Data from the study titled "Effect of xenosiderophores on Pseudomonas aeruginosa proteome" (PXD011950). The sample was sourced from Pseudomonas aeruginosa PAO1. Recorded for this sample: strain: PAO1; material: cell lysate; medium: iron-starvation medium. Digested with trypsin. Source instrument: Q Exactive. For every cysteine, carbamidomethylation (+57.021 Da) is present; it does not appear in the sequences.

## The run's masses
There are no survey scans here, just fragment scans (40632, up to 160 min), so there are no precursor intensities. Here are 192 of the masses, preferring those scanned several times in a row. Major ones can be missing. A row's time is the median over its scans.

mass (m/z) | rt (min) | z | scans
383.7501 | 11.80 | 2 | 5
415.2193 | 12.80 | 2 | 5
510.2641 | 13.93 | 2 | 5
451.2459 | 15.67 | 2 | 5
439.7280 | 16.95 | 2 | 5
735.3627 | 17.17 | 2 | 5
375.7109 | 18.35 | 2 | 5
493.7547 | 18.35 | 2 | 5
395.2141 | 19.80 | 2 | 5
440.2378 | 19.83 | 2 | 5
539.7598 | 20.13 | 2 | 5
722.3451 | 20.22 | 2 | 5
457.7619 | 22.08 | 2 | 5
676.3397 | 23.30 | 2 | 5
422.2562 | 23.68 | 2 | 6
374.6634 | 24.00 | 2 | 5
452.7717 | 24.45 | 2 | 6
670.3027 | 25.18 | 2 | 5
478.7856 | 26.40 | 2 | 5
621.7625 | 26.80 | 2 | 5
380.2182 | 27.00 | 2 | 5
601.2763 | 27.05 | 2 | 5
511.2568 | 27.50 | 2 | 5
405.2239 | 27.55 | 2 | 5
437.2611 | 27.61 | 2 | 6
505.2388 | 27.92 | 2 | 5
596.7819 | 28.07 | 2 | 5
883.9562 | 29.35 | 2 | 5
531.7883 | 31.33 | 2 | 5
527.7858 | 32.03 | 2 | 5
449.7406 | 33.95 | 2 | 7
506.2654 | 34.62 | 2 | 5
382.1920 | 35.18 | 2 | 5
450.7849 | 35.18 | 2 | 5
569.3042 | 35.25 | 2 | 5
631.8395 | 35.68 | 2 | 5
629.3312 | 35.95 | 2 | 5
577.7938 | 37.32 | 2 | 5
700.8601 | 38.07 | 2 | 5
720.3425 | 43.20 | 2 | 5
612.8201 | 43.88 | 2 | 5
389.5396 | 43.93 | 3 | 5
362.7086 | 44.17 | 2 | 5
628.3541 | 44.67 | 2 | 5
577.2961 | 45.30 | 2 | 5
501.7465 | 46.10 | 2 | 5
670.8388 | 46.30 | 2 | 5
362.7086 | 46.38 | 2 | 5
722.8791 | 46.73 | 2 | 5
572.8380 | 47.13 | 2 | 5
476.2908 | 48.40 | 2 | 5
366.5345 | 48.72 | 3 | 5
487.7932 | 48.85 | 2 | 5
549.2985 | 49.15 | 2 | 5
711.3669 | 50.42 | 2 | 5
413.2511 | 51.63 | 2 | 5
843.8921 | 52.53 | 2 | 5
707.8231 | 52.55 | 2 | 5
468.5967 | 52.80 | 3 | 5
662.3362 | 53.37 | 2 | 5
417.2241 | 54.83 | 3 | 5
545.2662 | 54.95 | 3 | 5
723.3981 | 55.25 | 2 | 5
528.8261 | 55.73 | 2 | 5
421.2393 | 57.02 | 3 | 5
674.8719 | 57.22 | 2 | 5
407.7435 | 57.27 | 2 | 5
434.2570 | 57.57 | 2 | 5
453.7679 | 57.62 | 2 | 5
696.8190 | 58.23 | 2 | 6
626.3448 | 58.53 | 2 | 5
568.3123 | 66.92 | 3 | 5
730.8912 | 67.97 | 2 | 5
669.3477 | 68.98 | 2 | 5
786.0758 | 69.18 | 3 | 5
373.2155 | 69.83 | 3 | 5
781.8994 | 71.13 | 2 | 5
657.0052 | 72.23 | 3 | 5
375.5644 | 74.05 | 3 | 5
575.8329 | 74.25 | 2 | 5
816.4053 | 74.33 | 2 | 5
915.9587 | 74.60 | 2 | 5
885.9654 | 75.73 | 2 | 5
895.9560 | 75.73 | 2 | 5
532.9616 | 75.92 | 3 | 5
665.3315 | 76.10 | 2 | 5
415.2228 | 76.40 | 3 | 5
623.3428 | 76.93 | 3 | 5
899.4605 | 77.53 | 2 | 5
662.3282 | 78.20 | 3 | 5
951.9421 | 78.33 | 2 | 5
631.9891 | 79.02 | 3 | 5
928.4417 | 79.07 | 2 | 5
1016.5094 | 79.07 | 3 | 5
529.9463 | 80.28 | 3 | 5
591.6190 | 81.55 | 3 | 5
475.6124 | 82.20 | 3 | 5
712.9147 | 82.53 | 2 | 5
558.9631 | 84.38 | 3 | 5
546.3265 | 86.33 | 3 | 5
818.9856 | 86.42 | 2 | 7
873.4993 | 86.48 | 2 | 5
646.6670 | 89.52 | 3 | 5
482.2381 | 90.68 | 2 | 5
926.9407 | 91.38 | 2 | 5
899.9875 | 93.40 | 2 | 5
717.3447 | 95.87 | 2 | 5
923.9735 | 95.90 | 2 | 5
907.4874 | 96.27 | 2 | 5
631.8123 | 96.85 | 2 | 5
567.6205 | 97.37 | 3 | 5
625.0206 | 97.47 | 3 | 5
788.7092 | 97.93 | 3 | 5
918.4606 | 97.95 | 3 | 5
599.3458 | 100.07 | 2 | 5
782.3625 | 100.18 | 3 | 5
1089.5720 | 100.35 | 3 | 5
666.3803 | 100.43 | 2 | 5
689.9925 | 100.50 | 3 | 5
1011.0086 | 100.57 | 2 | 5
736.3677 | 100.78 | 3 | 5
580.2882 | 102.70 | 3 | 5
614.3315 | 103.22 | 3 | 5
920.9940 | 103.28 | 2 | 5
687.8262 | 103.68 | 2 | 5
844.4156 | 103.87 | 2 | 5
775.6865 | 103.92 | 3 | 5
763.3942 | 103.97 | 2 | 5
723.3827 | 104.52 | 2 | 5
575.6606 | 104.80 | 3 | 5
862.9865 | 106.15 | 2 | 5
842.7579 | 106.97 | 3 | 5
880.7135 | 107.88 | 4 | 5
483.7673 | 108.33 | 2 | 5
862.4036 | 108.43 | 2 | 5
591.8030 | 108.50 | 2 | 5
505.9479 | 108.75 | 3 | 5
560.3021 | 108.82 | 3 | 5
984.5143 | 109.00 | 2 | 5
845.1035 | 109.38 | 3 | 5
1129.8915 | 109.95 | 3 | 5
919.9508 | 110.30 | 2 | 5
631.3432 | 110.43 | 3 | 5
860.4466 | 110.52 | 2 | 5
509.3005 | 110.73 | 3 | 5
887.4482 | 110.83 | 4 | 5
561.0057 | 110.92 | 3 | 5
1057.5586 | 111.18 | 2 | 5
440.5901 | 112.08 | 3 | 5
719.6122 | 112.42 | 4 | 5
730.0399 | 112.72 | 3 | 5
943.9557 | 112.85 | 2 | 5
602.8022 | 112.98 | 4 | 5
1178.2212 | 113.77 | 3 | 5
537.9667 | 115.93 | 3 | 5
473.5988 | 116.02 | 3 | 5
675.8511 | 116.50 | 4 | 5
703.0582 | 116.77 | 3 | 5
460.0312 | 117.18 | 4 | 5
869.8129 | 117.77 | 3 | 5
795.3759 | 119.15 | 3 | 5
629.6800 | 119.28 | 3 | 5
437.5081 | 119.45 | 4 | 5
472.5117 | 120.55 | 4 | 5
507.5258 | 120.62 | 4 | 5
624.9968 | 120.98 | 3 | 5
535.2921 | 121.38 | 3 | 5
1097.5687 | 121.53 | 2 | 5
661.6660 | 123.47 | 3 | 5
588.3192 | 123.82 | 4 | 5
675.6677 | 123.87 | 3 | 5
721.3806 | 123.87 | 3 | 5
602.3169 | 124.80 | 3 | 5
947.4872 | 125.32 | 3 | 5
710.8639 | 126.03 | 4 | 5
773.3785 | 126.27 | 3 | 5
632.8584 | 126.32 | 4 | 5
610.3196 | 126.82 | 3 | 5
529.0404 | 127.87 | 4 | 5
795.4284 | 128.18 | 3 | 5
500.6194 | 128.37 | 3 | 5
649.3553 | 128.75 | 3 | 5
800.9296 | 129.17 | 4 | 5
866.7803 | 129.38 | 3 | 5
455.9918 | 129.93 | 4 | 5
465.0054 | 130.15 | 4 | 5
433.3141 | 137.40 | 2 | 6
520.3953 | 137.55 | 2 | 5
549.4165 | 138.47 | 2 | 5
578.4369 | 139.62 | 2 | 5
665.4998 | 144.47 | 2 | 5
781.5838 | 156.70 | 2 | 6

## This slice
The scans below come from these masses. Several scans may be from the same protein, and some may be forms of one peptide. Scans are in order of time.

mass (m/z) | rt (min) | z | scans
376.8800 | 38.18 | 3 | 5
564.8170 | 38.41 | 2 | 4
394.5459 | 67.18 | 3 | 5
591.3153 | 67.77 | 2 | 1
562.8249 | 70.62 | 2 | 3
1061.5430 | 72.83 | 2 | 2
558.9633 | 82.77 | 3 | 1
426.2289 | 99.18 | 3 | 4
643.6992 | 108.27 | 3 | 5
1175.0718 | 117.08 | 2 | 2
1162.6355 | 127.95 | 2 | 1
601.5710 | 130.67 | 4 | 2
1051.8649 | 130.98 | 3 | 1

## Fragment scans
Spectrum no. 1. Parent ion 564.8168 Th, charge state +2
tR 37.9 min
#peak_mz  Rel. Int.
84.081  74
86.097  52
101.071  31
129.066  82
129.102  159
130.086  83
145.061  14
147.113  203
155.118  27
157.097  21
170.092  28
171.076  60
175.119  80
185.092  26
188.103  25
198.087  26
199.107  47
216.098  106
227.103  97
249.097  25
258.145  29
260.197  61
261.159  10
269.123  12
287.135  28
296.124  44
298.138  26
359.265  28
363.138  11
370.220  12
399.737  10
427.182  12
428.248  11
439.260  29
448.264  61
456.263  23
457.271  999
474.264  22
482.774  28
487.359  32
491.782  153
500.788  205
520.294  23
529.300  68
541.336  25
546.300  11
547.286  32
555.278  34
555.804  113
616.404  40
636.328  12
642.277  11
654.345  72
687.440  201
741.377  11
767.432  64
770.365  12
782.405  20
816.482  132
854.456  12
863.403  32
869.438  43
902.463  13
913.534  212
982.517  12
Sequences that fit:
- AGSPEAEKVIK (99%)
Protein: Isocitrate dehydrogenase [NADP] (icd, Q02NB5)
What each peak is: 147.11 = y1, 260.20 = y2, 359.27 = y3, 487.36 = y4, 616.40 = y5, 687.44 = y6, 816.48 = y7, 913.53 = y8, 457.27 = y8++, 500.79 = y9++, 529.30 = y10++, 129.07 = b2, 216.10 = b3, 642.28 = b7, 770.37 = b8, 869.44 = b9, 982.52 = b10, 129.10 = y1-H2O, 130.09 = y1-NH3, 399.74 = y7-H2O++, 448.26 = y8-H2O++, 491.78 = y9-H2O++, 520.29 = y10-H2O++, 198.09 = b3-H2O, 101.07 = a2, 188.10 = a3, 145.06 = int. GS, 157.10 = int. SP-CO, 185.09 = int. SP, 199.11 = int. PE-CO, 227.10 = int. PE, 258.15 = int. EK, 298.14 = int. PEA, 427.18 = int. PEAE, 428.25 = int. AEKV, 555.28 = int. PEAEK, 654.35 = int. PEAEKV, 84.08 = imm(K-NH3), 86.10 = imm(L/I)

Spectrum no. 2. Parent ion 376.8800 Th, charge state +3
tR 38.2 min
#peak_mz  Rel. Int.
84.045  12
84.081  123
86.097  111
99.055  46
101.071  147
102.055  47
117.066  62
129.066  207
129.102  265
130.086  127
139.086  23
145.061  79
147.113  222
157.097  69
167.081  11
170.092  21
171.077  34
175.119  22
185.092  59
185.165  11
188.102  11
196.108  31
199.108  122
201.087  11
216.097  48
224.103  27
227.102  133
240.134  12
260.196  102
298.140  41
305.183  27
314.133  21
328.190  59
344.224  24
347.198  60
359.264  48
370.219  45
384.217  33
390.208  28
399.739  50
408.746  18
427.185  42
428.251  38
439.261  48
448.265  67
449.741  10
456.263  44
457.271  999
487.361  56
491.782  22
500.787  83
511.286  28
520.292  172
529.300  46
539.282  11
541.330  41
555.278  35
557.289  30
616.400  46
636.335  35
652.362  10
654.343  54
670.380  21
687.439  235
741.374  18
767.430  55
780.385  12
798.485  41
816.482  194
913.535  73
The same neutral mass as scan 1, at another charge and at about the same time. Recurring here: that scan's y4, y5, y6, y7, y8, y8++, y9++ and y10++.
Sequences that fit:
- AGSPEAEKVIK (99%)
Protein: Isocitrate dehydrogenase [NADP] (icd, Q02NB5)
What each peak is: 147.11 = y1, 260.20 = y2, 359.26 = y3, 487.36 = y4, 616.40 = y5, 687.44 = y6, 344.22 = y6++, 816.48 = y7, 408.75 = y7++, 913.54 = y8, 457.27 = y8++, 305.18 = y8+++, 500.79 = y9++, 529.30 = y10++, 129.07 = b2, 216.10 = b3, 129.10 = y1-H2O, 130.09 = y1-NH3, 399.74 = y7-H2O++, 448.27 = y8-H2O++, 491.78 = y9-H2O++, 520.29 = y10-H2O++, 101.07 = a2, 188.10 = a3, 117.07 = int. GS-CO, 145.06 = int. GS, 157.10 = int. SP-CO, 167.08 = int. SP-H2O, 185.09 = int. SP, 199.11 = int. PE-CO, 201.09 = int. EA, 227.10 = int. PE, 298.14 = int. PEA, 314.13 = int. SPE, 427.19 = int. PEAE, 428.25 = int. AEKV, 555.28 = int. PEAEK, 654.34 = int. PEAEKV, 84.05 = imm(E-H2O), 84.08 = imm(K-NH3), 86.10 = imm(L/I), 102.06 = imm(E)

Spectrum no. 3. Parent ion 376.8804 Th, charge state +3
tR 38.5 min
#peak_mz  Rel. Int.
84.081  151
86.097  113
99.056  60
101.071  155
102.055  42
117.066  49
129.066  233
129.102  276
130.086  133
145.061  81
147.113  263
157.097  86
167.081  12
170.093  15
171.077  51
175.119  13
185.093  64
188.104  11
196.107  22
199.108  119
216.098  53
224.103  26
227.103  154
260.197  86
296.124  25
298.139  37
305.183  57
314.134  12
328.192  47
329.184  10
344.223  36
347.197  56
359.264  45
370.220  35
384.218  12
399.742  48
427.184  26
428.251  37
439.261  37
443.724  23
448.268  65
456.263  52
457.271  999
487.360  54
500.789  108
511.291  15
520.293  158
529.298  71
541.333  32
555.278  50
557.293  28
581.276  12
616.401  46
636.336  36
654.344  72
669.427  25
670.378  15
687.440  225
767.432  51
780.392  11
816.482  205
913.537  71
The same neutral mass as scan 1, at another charge. The peaks in common include that scan's y4, y5, y6, y7, y8, y8++, y9++ and y10++.
Sequences that fit:
- AGSPEAEKVIK (99%)
Protein: Isocitrate dehydrogenase [NADP] (icd, Q02NB5)
What each peak is: 147.11 = y1, 260.20 = y2, 359.26 = y3, 487.36 = y4, 616.40 = y5, 687.44 = y6, 344.22 = y6++, 816.48 = y7, 913.54 = y8, 457.27 = y8++, 305.18 = y8+++, 500.79 = y9++, 529.30 = y10++, 129.07 = b2, 216.10 = b3, 129.10 = y1-H2O, 130.09 = y1-NH3, 669.43 = y6-H2O, 399.74 = y7-H2O++, 448.27 = y8-H2O++, 520.29 = y10-H2O++, 101.07 = a2, 188.10 = a3, 117.07 = int. GS-CO, 145.06 = int. GS, 157.10 = int. SP-CO, 167.08 = int. SP-H2O, 185.09 = int. SP, 199.11 = int. PE-CO, 227.10 = int. PE, 296.12 = int. SPE-H2O, 298.14 = int. PEA, 314.13 = int. SPE, 329.18 = int. AEK, 427.18 = int. PEAE, 428.25 = int. AEKV, 555.28 = int. PEAEK, 654.34 = int. PEAEKV, 84.08 = imm(K-NH3), 86.10 = imm(L/I), 102.06 = imm(E)

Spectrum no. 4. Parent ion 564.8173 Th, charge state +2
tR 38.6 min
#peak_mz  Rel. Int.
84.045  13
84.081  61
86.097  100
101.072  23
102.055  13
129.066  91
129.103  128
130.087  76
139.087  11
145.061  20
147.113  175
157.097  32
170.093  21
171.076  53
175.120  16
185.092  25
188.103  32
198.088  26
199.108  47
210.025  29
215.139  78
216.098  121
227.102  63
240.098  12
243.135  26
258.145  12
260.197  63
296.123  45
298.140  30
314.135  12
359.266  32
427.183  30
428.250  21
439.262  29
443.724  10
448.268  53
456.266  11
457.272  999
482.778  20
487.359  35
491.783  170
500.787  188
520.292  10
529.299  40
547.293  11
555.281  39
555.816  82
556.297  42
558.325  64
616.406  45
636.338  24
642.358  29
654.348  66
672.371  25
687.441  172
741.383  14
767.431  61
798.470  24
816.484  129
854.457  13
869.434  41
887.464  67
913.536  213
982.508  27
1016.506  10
The same neutral mass as scan 3, at another charge and at about the same time. The peaks in common include scan 3's y4, y5, y6, y7, y8, y8++, y9++ and y10++.
Sequences that fit:
- AGSPEAEKVIK (99%)
Protein: Isocitrate dehydrogenase [NADP] (icd, Q02NB5)
What each peak is: 147.11 = y1, 260.20 = y2, 359.27 = y3, 487.36 = y4, 616.41 = y5, 687.44 = y6, 816.48 = y7, 913.54 = y8, 457.27 = y8++, 500.79 = y9++, 529.30 = y10++, 129.07 = b2, 216.10 = b3, 869.43 = b9, 129.10 = y1-H2O, 130.09 = y1-NH3, 798.47 = y7-H2O, 448.27 = y8-H2O++, 491.78 = y9-H2O++, 520.29 = y10-H2O++, 198.09 = b3-H2O, 101.07 = a2, 188.10 = a3, 555.82 = p-H2O++, 145.06 = int. GS, 157.10 = int. SP-CO, 185.09 = int. SP, 199.11 = int. PE-CO, 227.10 = int. PE, 258.15 = int. EK, 296.12 = int. SPE-H2O, 298.14 = int. PEA, 314.14 = int. SPE, 427.18 = int. PEAE, 428.25 = int. AEKV, 555.28 = int. PEAEK, 654.35 = int. PEAEKV, 84.05 = imm(E-H2O), 84.08 = imm(K-NH3), 86.10 = imm(L/I), 102.06 = imm(E)

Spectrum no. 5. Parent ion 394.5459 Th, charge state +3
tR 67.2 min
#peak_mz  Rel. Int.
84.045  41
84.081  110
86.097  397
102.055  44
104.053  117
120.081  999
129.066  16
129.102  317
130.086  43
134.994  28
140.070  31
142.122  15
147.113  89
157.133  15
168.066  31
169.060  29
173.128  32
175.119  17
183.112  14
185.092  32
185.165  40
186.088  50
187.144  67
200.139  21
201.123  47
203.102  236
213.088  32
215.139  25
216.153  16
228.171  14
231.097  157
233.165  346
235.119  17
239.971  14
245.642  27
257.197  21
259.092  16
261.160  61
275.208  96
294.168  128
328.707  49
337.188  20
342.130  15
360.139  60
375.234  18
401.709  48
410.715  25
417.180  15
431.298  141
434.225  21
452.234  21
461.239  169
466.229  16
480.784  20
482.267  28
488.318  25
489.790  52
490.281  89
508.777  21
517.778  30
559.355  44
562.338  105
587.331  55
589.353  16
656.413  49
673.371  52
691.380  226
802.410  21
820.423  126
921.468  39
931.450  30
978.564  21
Sequences that fit:
- FLTEEMGVKK (99%)
Protein: Isocitrate dehydrogenase [NADP] (icd, Q02NB5)
What each peak is: 147.11 = y1, 275.21 = y2, 431.30 = y4, 216.15 = y4++, 562.34 = y5, 691.38 = y6, 820.42 = y7, 410.72 = y7++, 921.47 = y8, 461.24 = y8++, 517.78 = y9++, 261.16 = b2, 129.10 = y1-H2O, 130.09 = y1-NH3, 257.20 = y2-H2O, 673.37 = y6-H2O, 337.19 = y6-H2O++, 802.41 = y7-H2O, 401.71 = y7-H2O++, 452.23 = y8-H2O++, 508.78 = y9-H2O++, 233.17 = a2, 187.14 = int. LT-CO, 203.10 = int. TE-CO, 213.09 = int. TE-H2O, 215.14 = int. LT, 228.17 = int. VK, 231.10 = int. TE, 259.09 = int. EE, 342.13 = int. TEE-H2O, 360.14 = int. TEE, 417.18 = int. EMGV, 84.05 = imm(E-H2O), 84.08 = imm(K-NH3), 86.10 = imm(L/I), 102.06 = imm(E), 104.05 = imm(M), 120.08 = imm(F)

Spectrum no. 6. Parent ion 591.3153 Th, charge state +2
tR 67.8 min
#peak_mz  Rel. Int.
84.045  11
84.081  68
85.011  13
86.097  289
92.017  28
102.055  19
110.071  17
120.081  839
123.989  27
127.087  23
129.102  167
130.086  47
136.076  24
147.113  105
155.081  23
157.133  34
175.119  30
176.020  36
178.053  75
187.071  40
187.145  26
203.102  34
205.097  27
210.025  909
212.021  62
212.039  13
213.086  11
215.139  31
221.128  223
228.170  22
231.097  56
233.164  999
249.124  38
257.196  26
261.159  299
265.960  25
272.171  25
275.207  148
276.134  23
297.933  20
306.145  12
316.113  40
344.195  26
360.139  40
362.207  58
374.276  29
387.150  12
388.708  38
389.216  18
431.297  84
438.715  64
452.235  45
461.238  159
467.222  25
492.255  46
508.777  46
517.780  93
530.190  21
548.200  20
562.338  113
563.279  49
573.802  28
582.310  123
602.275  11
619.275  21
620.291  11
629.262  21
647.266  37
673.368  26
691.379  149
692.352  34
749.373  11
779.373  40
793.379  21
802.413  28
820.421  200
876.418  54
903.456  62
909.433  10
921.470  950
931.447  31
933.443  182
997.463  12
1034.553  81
Same neutral mass as scan 5, in a different charge state. The peaks in common include scan 5's y2, y4, y5, y6, y7, y8, y8++ and y9++.
Sequences that fit:
- FLTEEMGVKK (99%)
Protein: Isocitrate dehydrogenase [NADP] (icd, Q02NB5)
What each peak is: 147.11 = y1, 275.21 = y2, 374.28 = y3, 431.30 = y4, 562.34 = y5, 691.38 = y6, 820.42 = y7, 921.47 = y8, 461.24 = y8++, 1034.55 = y9, 517.78 = y9++, 261.16 = b2, 362.21 = b3, 620.29 = b5, 129.10 = y1-H2O, 130.09 = y1-NH3, 257.20 = y2-H2O, 673.37 = y6-H2O, 802.41 = y7-H2O, 903.46 = y8-H2O, 452.24 = y8-H2O++, 508.78 = y9-H2O++, 344.20 = b3-H2O, 602.28 = b5-H2O, 233.16 = a2, 582.31 = p-H2O++, 187.15 = int. LT-CO, 203.10 = int. TE-CO, 213.09 = int. TE-H2O, 215.14 = int. LT, 228.17 = int. VK, 231.10 = int. TE, 360.14 = int. TEE, 84.05 = imm(E-H2O), 84.08 = imm(K-NH3), 86.10 = imm(L/I), 102.06 = imm(E), 120.08 = imm(F)

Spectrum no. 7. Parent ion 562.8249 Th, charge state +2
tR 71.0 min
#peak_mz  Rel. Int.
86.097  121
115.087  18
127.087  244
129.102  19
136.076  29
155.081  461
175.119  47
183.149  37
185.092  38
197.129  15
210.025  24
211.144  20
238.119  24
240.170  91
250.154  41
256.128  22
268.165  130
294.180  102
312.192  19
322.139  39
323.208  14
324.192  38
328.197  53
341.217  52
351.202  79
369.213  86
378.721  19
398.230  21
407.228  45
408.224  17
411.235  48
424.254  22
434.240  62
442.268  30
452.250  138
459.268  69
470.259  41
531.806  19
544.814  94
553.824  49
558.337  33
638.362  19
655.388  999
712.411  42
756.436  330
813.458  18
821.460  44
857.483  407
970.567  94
Sequences that fit:
- GPLTTPVGGGIR (99%)
Protein: Isocitrate dehydrogenase [NADP] (icd, Q02NB5)
What each peak is: 175.12 = y1, 459.27 = y5, 558.34 = y6, 655.39 = y7, 328.20 = y7++, 756.44 = y8, 378.72 = y8++, 857.48 = y9, 970.57 = y10, 155.08 = b2, 268.17 = b3, 369.21 = b4, 470.26 = b5, 638.36 = y7-NH3, 250.15 = b3-H2O, 351.20 = b4-H2O, 452.25 = b5-H2O, 127.09 = a2, 240.17 = a3, 341.22 = a4, 442.27 = a5, 553.82 = p-H2O++, 183.15 = int. PL-CO, 197.13 = int. PV, 211.14 = int. PL, 294.18 = int. PLT-H2O, 312.19 = int. PLT, 86.10 = imm(L/I)

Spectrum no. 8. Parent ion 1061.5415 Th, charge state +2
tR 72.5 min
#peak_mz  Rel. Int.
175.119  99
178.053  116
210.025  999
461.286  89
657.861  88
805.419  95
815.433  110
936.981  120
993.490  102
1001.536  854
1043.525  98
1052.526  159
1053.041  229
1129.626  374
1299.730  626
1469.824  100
Sequences that fit:
- FTENCGIGIKPVSQEGTKR picked at isotope +1 (99%)
Protein: Isocitrate dehydrogenase [NADP] (icd, Q02NB5)
What each peak is: 175.12 = y1, 461.29 = y4, 805.42 = y7, 1001.54 = y9, 1129.63 = y10, 1299.73 = y12, 1469.82 = y14, 815.43 = y15++, 936.98 = y17++, 1052.53 = p-NH3++

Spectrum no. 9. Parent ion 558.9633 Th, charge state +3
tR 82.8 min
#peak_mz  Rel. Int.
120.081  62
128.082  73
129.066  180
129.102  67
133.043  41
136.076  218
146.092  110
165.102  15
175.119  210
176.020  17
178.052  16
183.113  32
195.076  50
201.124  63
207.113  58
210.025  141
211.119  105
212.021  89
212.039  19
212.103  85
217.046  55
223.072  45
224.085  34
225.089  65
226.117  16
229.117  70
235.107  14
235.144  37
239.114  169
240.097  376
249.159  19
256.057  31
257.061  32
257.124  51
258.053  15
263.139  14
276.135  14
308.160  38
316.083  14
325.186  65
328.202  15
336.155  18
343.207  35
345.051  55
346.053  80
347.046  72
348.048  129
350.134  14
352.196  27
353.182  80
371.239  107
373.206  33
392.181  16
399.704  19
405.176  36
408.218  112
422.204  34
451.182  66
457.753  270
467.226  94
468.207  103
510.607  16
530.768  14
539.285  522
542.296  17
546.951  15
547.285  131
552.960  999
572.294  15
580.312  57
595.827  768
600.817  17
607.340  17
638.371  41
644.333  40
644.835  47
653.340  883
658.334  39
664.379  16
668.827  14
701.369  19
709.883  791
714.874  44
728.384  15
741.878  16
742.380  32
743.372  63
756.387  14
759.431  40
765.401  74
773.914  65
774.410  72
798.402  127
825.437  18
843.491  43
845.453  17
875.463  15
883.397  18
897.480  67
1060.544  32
Sequences that fit:
- QQLDLYVCQRPVR (99%)
Protein: Isocitrate dehydrogenase [NADP] (icd, Q02NB5)
What each peak is: 175.12 = y1, 371.24 = y3, 328.20 = y5++, 408.22 = y6++, 457.75 = y7++, 539.29 = y8++, 595.83 = y9++, 653.34 = y10++, 709.88 = y11++, 773.91 = y12++, 257.12 = b2, 638.37 = y5-NH3, 798.40 = y6-NH3, 399.70 = y6-NH3++, 897.48 = y7-NH3, 1060.54 = y8-NH3, 530.77 = y8-NH3++, 644.33 = y10-H2O++, 701.37 = y11-NH3++, 765.40 = y12-NH3++, 239.11 = b2-H2O, 240.10 = b2-NH3, 352.20 = b3-H2O, 353.18 = b3-NH3, 467.23 = b4-H2O, 468.21 = b4-NH3, 580.31 = b5-H2O, 743.37 = b6-H2O, 741.88 = b12-H2O++, 552.96 = p-H2O+++, 201.12 = int. LD-CO, 229.12 = int. LD, 235.14 = int. YV-CO, 263.14 = int. YV, 392.18 = int. DLY, 133.04 = imm(C(cam)), 136.08 = imm(Y), 644.84 = y10-H2O++ M+1, 774.41 = y12++ M+1

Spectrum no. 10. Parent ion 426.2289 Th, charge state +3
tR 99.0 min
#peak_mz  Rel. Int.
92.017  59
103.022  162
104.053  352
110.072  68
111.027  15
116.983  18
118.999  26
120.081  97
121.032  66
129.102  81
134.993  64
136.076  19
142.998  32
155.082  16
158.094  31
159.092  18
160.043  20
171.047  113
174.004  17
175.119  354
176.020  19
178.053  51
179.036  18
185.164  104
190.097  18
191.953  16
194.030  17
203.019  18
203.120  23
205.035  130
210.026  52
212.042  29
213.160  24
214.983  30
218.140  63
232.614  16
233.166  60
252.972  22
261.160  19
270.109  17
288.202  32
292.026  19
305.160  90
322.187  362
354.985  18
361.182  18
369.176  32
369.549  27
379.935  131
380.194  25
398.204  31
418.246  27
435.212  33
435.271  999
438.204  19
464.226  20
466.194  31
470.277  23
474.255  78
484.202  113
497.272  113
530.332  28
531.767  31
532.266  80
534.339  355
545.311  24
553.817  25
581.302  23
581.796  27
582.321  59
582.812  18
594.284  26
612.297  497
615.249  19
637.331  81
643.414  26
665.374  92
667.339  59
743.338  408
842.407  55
Sequences that fit:
- KPGDVDMVIFR (99%)
Protein: Isocitrate dehydrogenase [NADP] (icd, Q02NB5)
What each peak is: 175.12 = y1, 322.19 = y2, 435.27 = y3, 218.14 = y3++, 534.34 = y4, 665.37 = y5, 398.20 = b4, 497.27 = b5, 612.30 = b6, 743.34 = b7, 842.41 = b8, 158.09 = y1-NH3, 305.16 = y2-NH3, 418.25 = y3-NH3, 380.19 = b4-H2O, 594.28 = b6-H2O, 155.08 = int. PG, 185.16 = int. VI-CO, 213.16 = int. VI, 233.17 = int. IF-CO, 261.16 = int. IF, 270.11 = int. PGD, 369.18 = int. PGDV, 484.20 = int. PGDVD, 104.05 = imm(M), 120.08 = imm(F)

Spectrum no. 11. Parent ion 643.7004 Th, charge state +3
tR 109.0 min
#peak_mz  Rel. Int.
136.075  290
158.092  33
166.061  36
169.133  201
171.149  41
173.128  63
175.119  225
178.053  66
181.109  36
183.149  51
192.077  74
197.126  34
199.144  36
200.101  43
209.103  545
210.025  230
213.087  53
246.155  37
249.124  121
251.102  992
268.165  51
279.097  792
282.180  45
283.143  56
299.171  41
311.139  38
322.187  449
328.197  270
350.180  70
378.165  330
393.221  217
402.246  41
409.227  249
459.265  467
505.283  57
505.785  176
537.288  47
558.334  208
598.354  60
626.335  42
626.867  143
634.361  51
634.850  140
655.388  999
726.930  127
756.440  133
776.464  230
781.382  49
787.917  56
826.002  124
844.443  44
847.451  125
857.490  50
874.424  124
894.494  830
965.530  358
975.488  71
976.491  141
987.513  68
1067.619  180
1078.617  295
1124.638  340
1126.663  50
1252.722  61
Against scan 7, this peptide measures about 804.44 Da heavier. The peaks in common include that scan's y1, y5, y6, y7, y7++, y8 and y9.
Sequences that fit:
- DYVVSIKGPLTTPVGGGIR (99%)
Protein: Isocitrate dehydrogenase [NADP] (icd, Q02NB5)
What each peak is: 175.12 = y1, 402.25 = y4, 459.27 = y5, 558.33 = y6, 655.39 = y7, 328.20 = y7++, 756.44 = y8, 857.49 = y9, 1067.62 = y11, 1124.64 = y12, 1252.72 = y13, 626.87 = y13++, 726.93 = y15++, 776.46 = y16++, 826.00 = y17++, 279.10 = b2, 378.17 = b3, 158.09 = y1-NH3, 251.10 = a2, 169.13 = int. PV-CO, 171.15 = int. VV-CO, 197.13 = int. PV, 199.14 = int. VV, 268.17 = int. GPL, 136.08 = imm(Y)

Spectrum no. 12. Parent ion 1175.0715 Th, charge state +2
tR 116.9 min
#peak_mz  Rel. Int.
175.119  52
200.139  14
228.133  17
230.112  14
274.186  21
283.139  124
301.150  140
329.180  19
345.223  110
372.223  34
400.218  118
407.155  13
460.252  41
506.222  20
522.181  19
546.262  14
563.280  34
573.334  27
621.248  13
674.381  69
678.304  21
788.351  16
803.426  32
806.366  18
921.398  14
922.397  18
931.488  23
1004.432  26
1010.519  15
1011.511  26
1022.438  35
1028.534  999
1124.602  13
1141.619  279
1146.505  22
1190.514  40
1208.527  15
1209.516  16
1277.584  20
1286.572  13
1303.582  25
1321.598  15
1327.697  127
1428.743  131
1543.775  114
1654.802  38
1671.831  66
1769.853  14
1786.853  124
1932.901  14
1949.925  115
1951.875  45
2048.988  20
Sequences that fit:
- ATQVYDQDTWLPQETLDAVR (99%)
Protein: Isocitrate dehydrogenase [NADP] (icd, Q02NB5)
What each peak is: 175.12 = y1, 274.19 = y2, 345.22 = y3, 460.25 = y4, 573.33 = y5, 674.38 = y6, 803.43 = y7, 931.49 = y8, 1028.53 = y9, 1141.62 = y10, 1327.70 = y11, 1428.74 = y12, 1543.78 = y13, 1671.83 = y14, 1786.85 = y15, 1949.93 = y16, 2048.99 = y17, 301.15 = b3, 400.22 = b4, 563.28 = b5, 678.30 = b6, 806.37 = b7, 921.40 = b8, 1022.44 = b9, 1208.53 = b10, 1321.60 = b11, 1010.52 = y9-H2O, 1011.51 = y9-NH3, 1124.60 = y10-NH3, 1654.80 = y14-NH3, 1932.90 = y16-NH3, 283.14 = b3-H2O, 788.35 = b7-H2O, 1004.43 = b9-H2O, 1190.51 = b10-H2O, 1303.58 = b11-H2O, 372.22 = a4, 200.14 = int. QV-CO, 228.13 = int. QV, 230.11 = int. TQ, 329.18 = int. TQV, 407.16 = int. YDQ, 506.22 = int. QVYD, 522.18 = int. YDQD

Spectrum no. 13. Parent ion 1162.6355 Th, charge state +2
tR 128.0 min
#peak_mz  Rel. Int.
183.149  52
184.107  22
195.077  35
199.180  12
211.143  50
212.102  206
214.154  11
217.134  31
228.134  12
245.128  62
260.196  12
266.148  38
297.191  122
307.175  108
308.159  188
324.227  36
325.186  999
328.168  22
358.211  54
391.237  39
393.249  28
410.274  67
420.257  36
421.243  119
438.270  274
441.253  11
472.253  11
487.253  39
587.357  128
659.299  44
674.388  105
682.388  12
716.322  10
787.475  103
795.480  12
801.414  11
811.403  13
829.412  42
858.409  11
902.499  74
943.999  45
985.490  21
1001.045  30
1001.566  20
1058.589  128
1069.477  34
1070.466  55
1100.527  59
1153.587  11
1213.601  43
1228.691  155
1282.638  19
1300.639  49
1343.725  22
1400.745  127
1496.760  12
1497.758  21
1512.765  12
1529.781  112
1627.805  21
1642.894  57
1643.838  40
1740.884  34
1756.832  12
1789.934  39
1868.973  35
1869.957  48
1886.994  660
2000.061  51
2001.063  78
Sequences that fit:
- NPIIPFIEGDGIGVDISPVMIK (99%)
Protein: Isocitrate dehydrogenase [NADP] (icd, Q02NB5)
What each peak is: 260.20 = y2, 391.24 = y3, 587.36 = y5, 674.39 = y6, 787.48 = y7, 902.50 = y8, 1001.57 = y9, 1058.59 = y10, 1228.69 = y12, 1343.73 = y13, 1400.75 = y14, 1529.78 = y15, 1789.93 = y17, 1886.99 = y18, 944.00 = y18++, 2000.06 = y19, 212.10 = b2, 325.19 = b3, 438.27 = b4, 682.39 = b6, 795.48 = b7, 1153.59 = b11, 1512.77 = y15-NH3, 1868.97 = y18-H2O, 1869.96 = y18-NH3, 195.08 = b2-NH3, 307.18 = b3-H2O, 308.16 = b3-NH3, 420.26 = b4-H2O, 421.24 = b4-NH3, 184.11 = a2, 297.19 = a3, 410.27 = a4, 183.15 = int. PI-CO, 211.14 = int. PI, 217.13 = int. PF-CO, 228.13 = int. GIG, 245.13 = int. PF, 324.23 = int. PII, 328.17 = int. PVM, 358.21 = int. IPF, 441.25 = int. PVMI, 487.25 = int. PFIE, 659.30 = int. PFIEGD, 2001.06 = y19 M+1

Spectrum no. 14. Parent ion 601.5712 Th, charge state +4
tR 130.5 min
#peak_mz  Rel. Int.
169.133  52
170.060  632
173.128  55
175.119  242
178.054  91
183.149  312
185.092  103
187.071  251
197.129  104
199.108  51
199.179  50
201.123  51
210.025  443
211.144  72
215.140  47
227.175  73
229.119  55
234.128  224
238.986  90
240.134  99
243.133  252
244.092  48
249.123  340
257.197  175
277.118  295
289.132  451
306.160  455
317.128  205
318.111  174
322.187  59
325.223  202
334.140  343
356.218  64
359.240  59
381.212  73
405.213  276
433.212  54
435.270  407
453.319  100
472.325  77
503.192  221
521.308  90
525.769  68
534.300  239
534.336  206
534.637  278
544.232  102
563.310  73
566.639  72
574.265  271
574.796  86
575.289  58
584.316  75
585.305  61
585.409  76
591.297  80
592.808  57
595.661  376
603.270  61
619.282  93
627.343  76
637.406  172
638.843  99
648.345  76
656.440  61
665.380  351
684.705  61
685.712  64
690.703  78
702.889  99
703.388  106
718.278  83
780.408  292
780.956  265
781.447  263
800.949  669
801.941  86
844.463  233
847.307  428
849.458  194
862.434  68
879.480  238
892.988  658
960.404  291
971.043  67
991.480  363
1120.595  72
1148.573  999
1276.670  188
Relative to scan 10, the neutral mass is about 1126.59 Da heavier. Shared peaks include that scan's y1, y2, y3, y4 and y5.
Sequences that fit:
- WFEGVPSPVKKPGDVDMVIFR (99%)
Protein: Isocitrate dehydrogenase [NADP] (icd, Q02NB5)
What each peak is: 175.12 = y1, 322.19 = y2, 435.27 = y3, 534.34 = y4, 665.38 = y5, 780.41 = y6, 879.48 = y7, 1148.57 = y10, 574.80 = y10++, 1276.67 = y11, 638.84 = y11++, 702.89 = y12++, 800.95 = y14++, 534.30 = y14+++, 844.46 = y15++, 563.31 = y15+++, 892.99 = y16++, 595.66 = y16+++, 971.04 = y18++, 690.70 = y19+++, 619.28 = b5, 648.35 = y5-NH3, 306.16 = a2, 325.22 = int. PVK, 334.14 = int. FEG, 381.21 = int. VPSP, 453.32 = int. PVKK, 637.41 = int. PSPVKK, 534.64 = y14+++ M+1, 703.39 = y12++ M+1

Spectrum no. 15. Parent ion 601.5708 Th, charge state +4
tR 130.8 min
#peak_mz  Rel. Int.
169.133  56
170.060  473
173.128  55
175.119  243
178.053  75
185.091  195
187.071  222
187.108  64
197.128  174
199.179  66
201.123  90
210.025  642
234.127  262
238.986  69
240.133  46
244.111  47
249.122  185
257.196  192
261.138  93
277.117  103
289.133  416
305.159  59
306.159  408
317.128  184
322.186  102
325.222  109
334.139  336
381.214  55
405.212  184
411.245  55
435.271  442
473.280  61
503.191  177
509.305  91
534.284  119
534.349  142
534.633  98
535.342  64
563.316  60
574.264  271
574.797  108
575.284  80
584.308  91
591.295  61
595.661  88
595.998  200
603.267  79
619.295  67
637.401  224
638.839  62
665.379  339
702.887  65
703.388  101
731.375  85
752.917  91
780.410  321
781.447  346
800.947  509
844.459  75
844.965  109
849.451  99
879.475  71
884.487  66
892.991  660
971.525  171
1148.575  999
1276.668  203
The same precursor as scan 14 and at about the same time. Recurring here: that scan's y11, y11++, y12++, y14++, y15++, y15+++, y16++ and y16+++.
Sequences that fit:
- WFEGVPSPVKKPGDVDMVIFR (99%)
Protein: Isocitrate dehydrogenase [NADP] (icd, Q02NB5)
What each peak is: 175.12 = y1, 322.19 = y2, 435.27 = y3, 665.38 = y5, 780.41 = y6, 879.48 = y7, 1148.58 = y10, 574.80 = y10++, 1276.67 = y11, 638.84 = y11++, 702.89 = y12++, 800.95 = y14++, 844.46 = y15++, 563.32 = y15+++, 892.99 = y16++, 595.66 = y16+++, 305.16 = y2-NH3, 306.16 = a2, 169.13 = int. VP-CO, 185.09 = int. PS, 187.07 = int. EG, 197.13 = int. VP, 249.12 = int. FE-CO, 257.20 = int. KK, 277.12 = int. FE, 325.22 = int. PVK, 334.14 = int. FEG, 381.21 = int. VPSP, 509.31 = int. PSPVK, 637.40 = int. PSPVKK, 703.39 = y12++ M+1, 844.97 = y15++ M+1

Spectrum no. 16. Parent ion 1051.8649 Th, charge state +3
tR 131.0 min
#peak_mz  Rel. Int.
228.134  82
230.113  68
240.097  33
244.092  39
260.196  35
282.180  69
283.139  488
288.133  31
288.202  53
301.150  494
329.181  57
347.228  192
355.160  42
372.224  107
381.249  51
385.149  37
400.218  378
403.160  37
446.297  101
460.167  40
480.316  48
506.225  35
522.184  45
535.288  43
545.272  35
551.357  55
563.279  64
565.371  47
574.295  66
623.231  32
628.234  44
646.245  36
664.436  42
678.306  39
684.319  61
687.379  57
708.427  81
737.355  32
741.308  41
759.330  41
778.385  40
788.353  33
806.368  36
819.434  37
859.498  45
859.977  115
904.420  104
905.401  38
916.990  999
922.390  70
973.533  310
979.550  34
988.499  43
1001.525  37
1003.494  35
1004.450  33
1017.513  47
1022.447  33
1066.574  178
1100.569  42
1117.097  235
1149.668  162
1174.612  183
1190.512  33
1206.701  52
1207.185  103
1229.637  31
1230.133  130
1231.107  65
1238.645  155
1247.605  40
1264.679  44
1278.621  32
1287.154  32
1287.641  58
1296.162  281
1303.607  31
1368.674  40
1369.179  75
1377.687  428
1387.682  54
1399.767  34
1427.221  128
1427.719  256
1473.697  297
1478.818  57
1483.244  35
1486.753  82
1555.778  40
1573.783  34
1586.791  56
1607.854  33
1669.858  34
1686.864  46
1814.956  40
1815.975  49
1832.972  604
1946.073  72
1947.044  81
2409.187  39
Against scan 12, the neutral mass is about 804.44 Da heavier. The peaks in common include that scan's b3, b4, b5, b6, b7 and b9. Shifted by that mass: scan 12's y1 to 979.55 (y8 here), y3 to 1149.67 (y10 here), y4 to 1264.68 (y11 here), y6 to 1478.82 (y13 here), y7 to 1607.85 (y14 here).
Sequences that fit:
- ATQVYDQDTWLPQETLDAVRDYVVSIK (99%)
Protein: Isocitrate dehydrogenase [NADP] (icd, Q02NB5)
What each peak is: 260.20 = y2, 347.23 = y3, 446.30 = y4, 708.43 = y6, 979.55 = y8, 1149.67 = y10, 1264.68 = y11, 1478.82 = y13, 1607.85 = y14, 1832.97 = y16, 916.99 = y16++, 1946.07 = y17, 973.53 = y17++, 1066.57 = y18++, 1117.10 = y19++, 1174.61 = y20++, 1238.65 = y21++, 1296.16 = y22++, 1377.69 = y23++, 1427.22 = y24++, 301.15 = b3, 400.22 = b4, 563.28 = b5, 678.31 = b6, 806.37 = b7, 1022.45 = b9, 1814.96 = y16-H2O, 1229.64 = y21-H2O++, 1230.13 = y21-NH3++, 1287.15 = y22-H2O++, 1287.64 = y22-NH3++, 1368.67 = y23-H2O++, 1369.18 = y23-NH3++, 283.14 = b3-H2O, 545.27 = b5-H2O, 788.35 = b7-H2O, 1190.51 = b10-H2O, 1303.61 = b11-H2O, 372.22 = a4, 535.29 = a5, 228.13 = int. QV, 230.11 = int. TQ, 244.09 = int. DQ, 288.13 = int. TW, 329.18 = int. TQV, 355.16 = int. PQE, 385.15 = int. DTW-H2O, 403.16 = int. DTW, 460.17 = int. DQDT, 506.23 = int. QVYD, 522.18 = int. YDQD, 684.32 = int. PQETLD, 1427.72 = y24++ M+1

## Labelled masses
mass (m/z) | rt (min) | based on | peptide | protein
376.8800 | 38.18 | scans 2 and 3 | AGSPEAEKVIK | icd
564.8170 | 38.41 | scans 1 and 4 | AGSPEAEKVIK | icd
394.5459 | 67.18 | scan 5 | FLTEEMGVKK | icd
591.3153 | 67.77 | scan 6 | FLTEEMGVKK | icd
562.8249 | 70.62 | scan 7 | GPLTTPVGGGIR | icd
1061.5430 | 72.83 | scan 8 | FTENCGIGIKPVSQEGTKR picked at isotope +1 | icd
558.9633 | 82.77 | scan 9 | QQLDLYVCQRPVR | icd
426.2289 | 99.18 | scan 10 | KPGDVDMVIFR | icd
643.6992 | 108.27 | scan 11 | DYVVSIKGPLTTPVGGGIR | icd
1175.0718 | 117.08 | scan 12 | ATQVYDQDTWLPQETLDAVR | icd
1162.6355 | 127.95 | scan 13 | NPIIPFIEGDGIGVDISPVMIK | icd
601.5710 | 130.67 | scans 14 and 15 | WFEGVPSPVKKPGDVDMVIFR | icd
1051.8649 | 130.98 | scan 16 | ATQVYDQDTWLPQETLDAVRDYVVSIK | icd

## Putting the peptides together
- Scans 1, 2, 3, 4, 5, 6, 7, 8, 9, 10, 11, 12, 13, 14, 15 and 16: 11 peptides of Isocitrate dehydrogenase [NADP] (icd, Q02NB5). These scans cover residues 28-49, 76-114, 122-155, 169-189 and 192-210 of its 418 residues.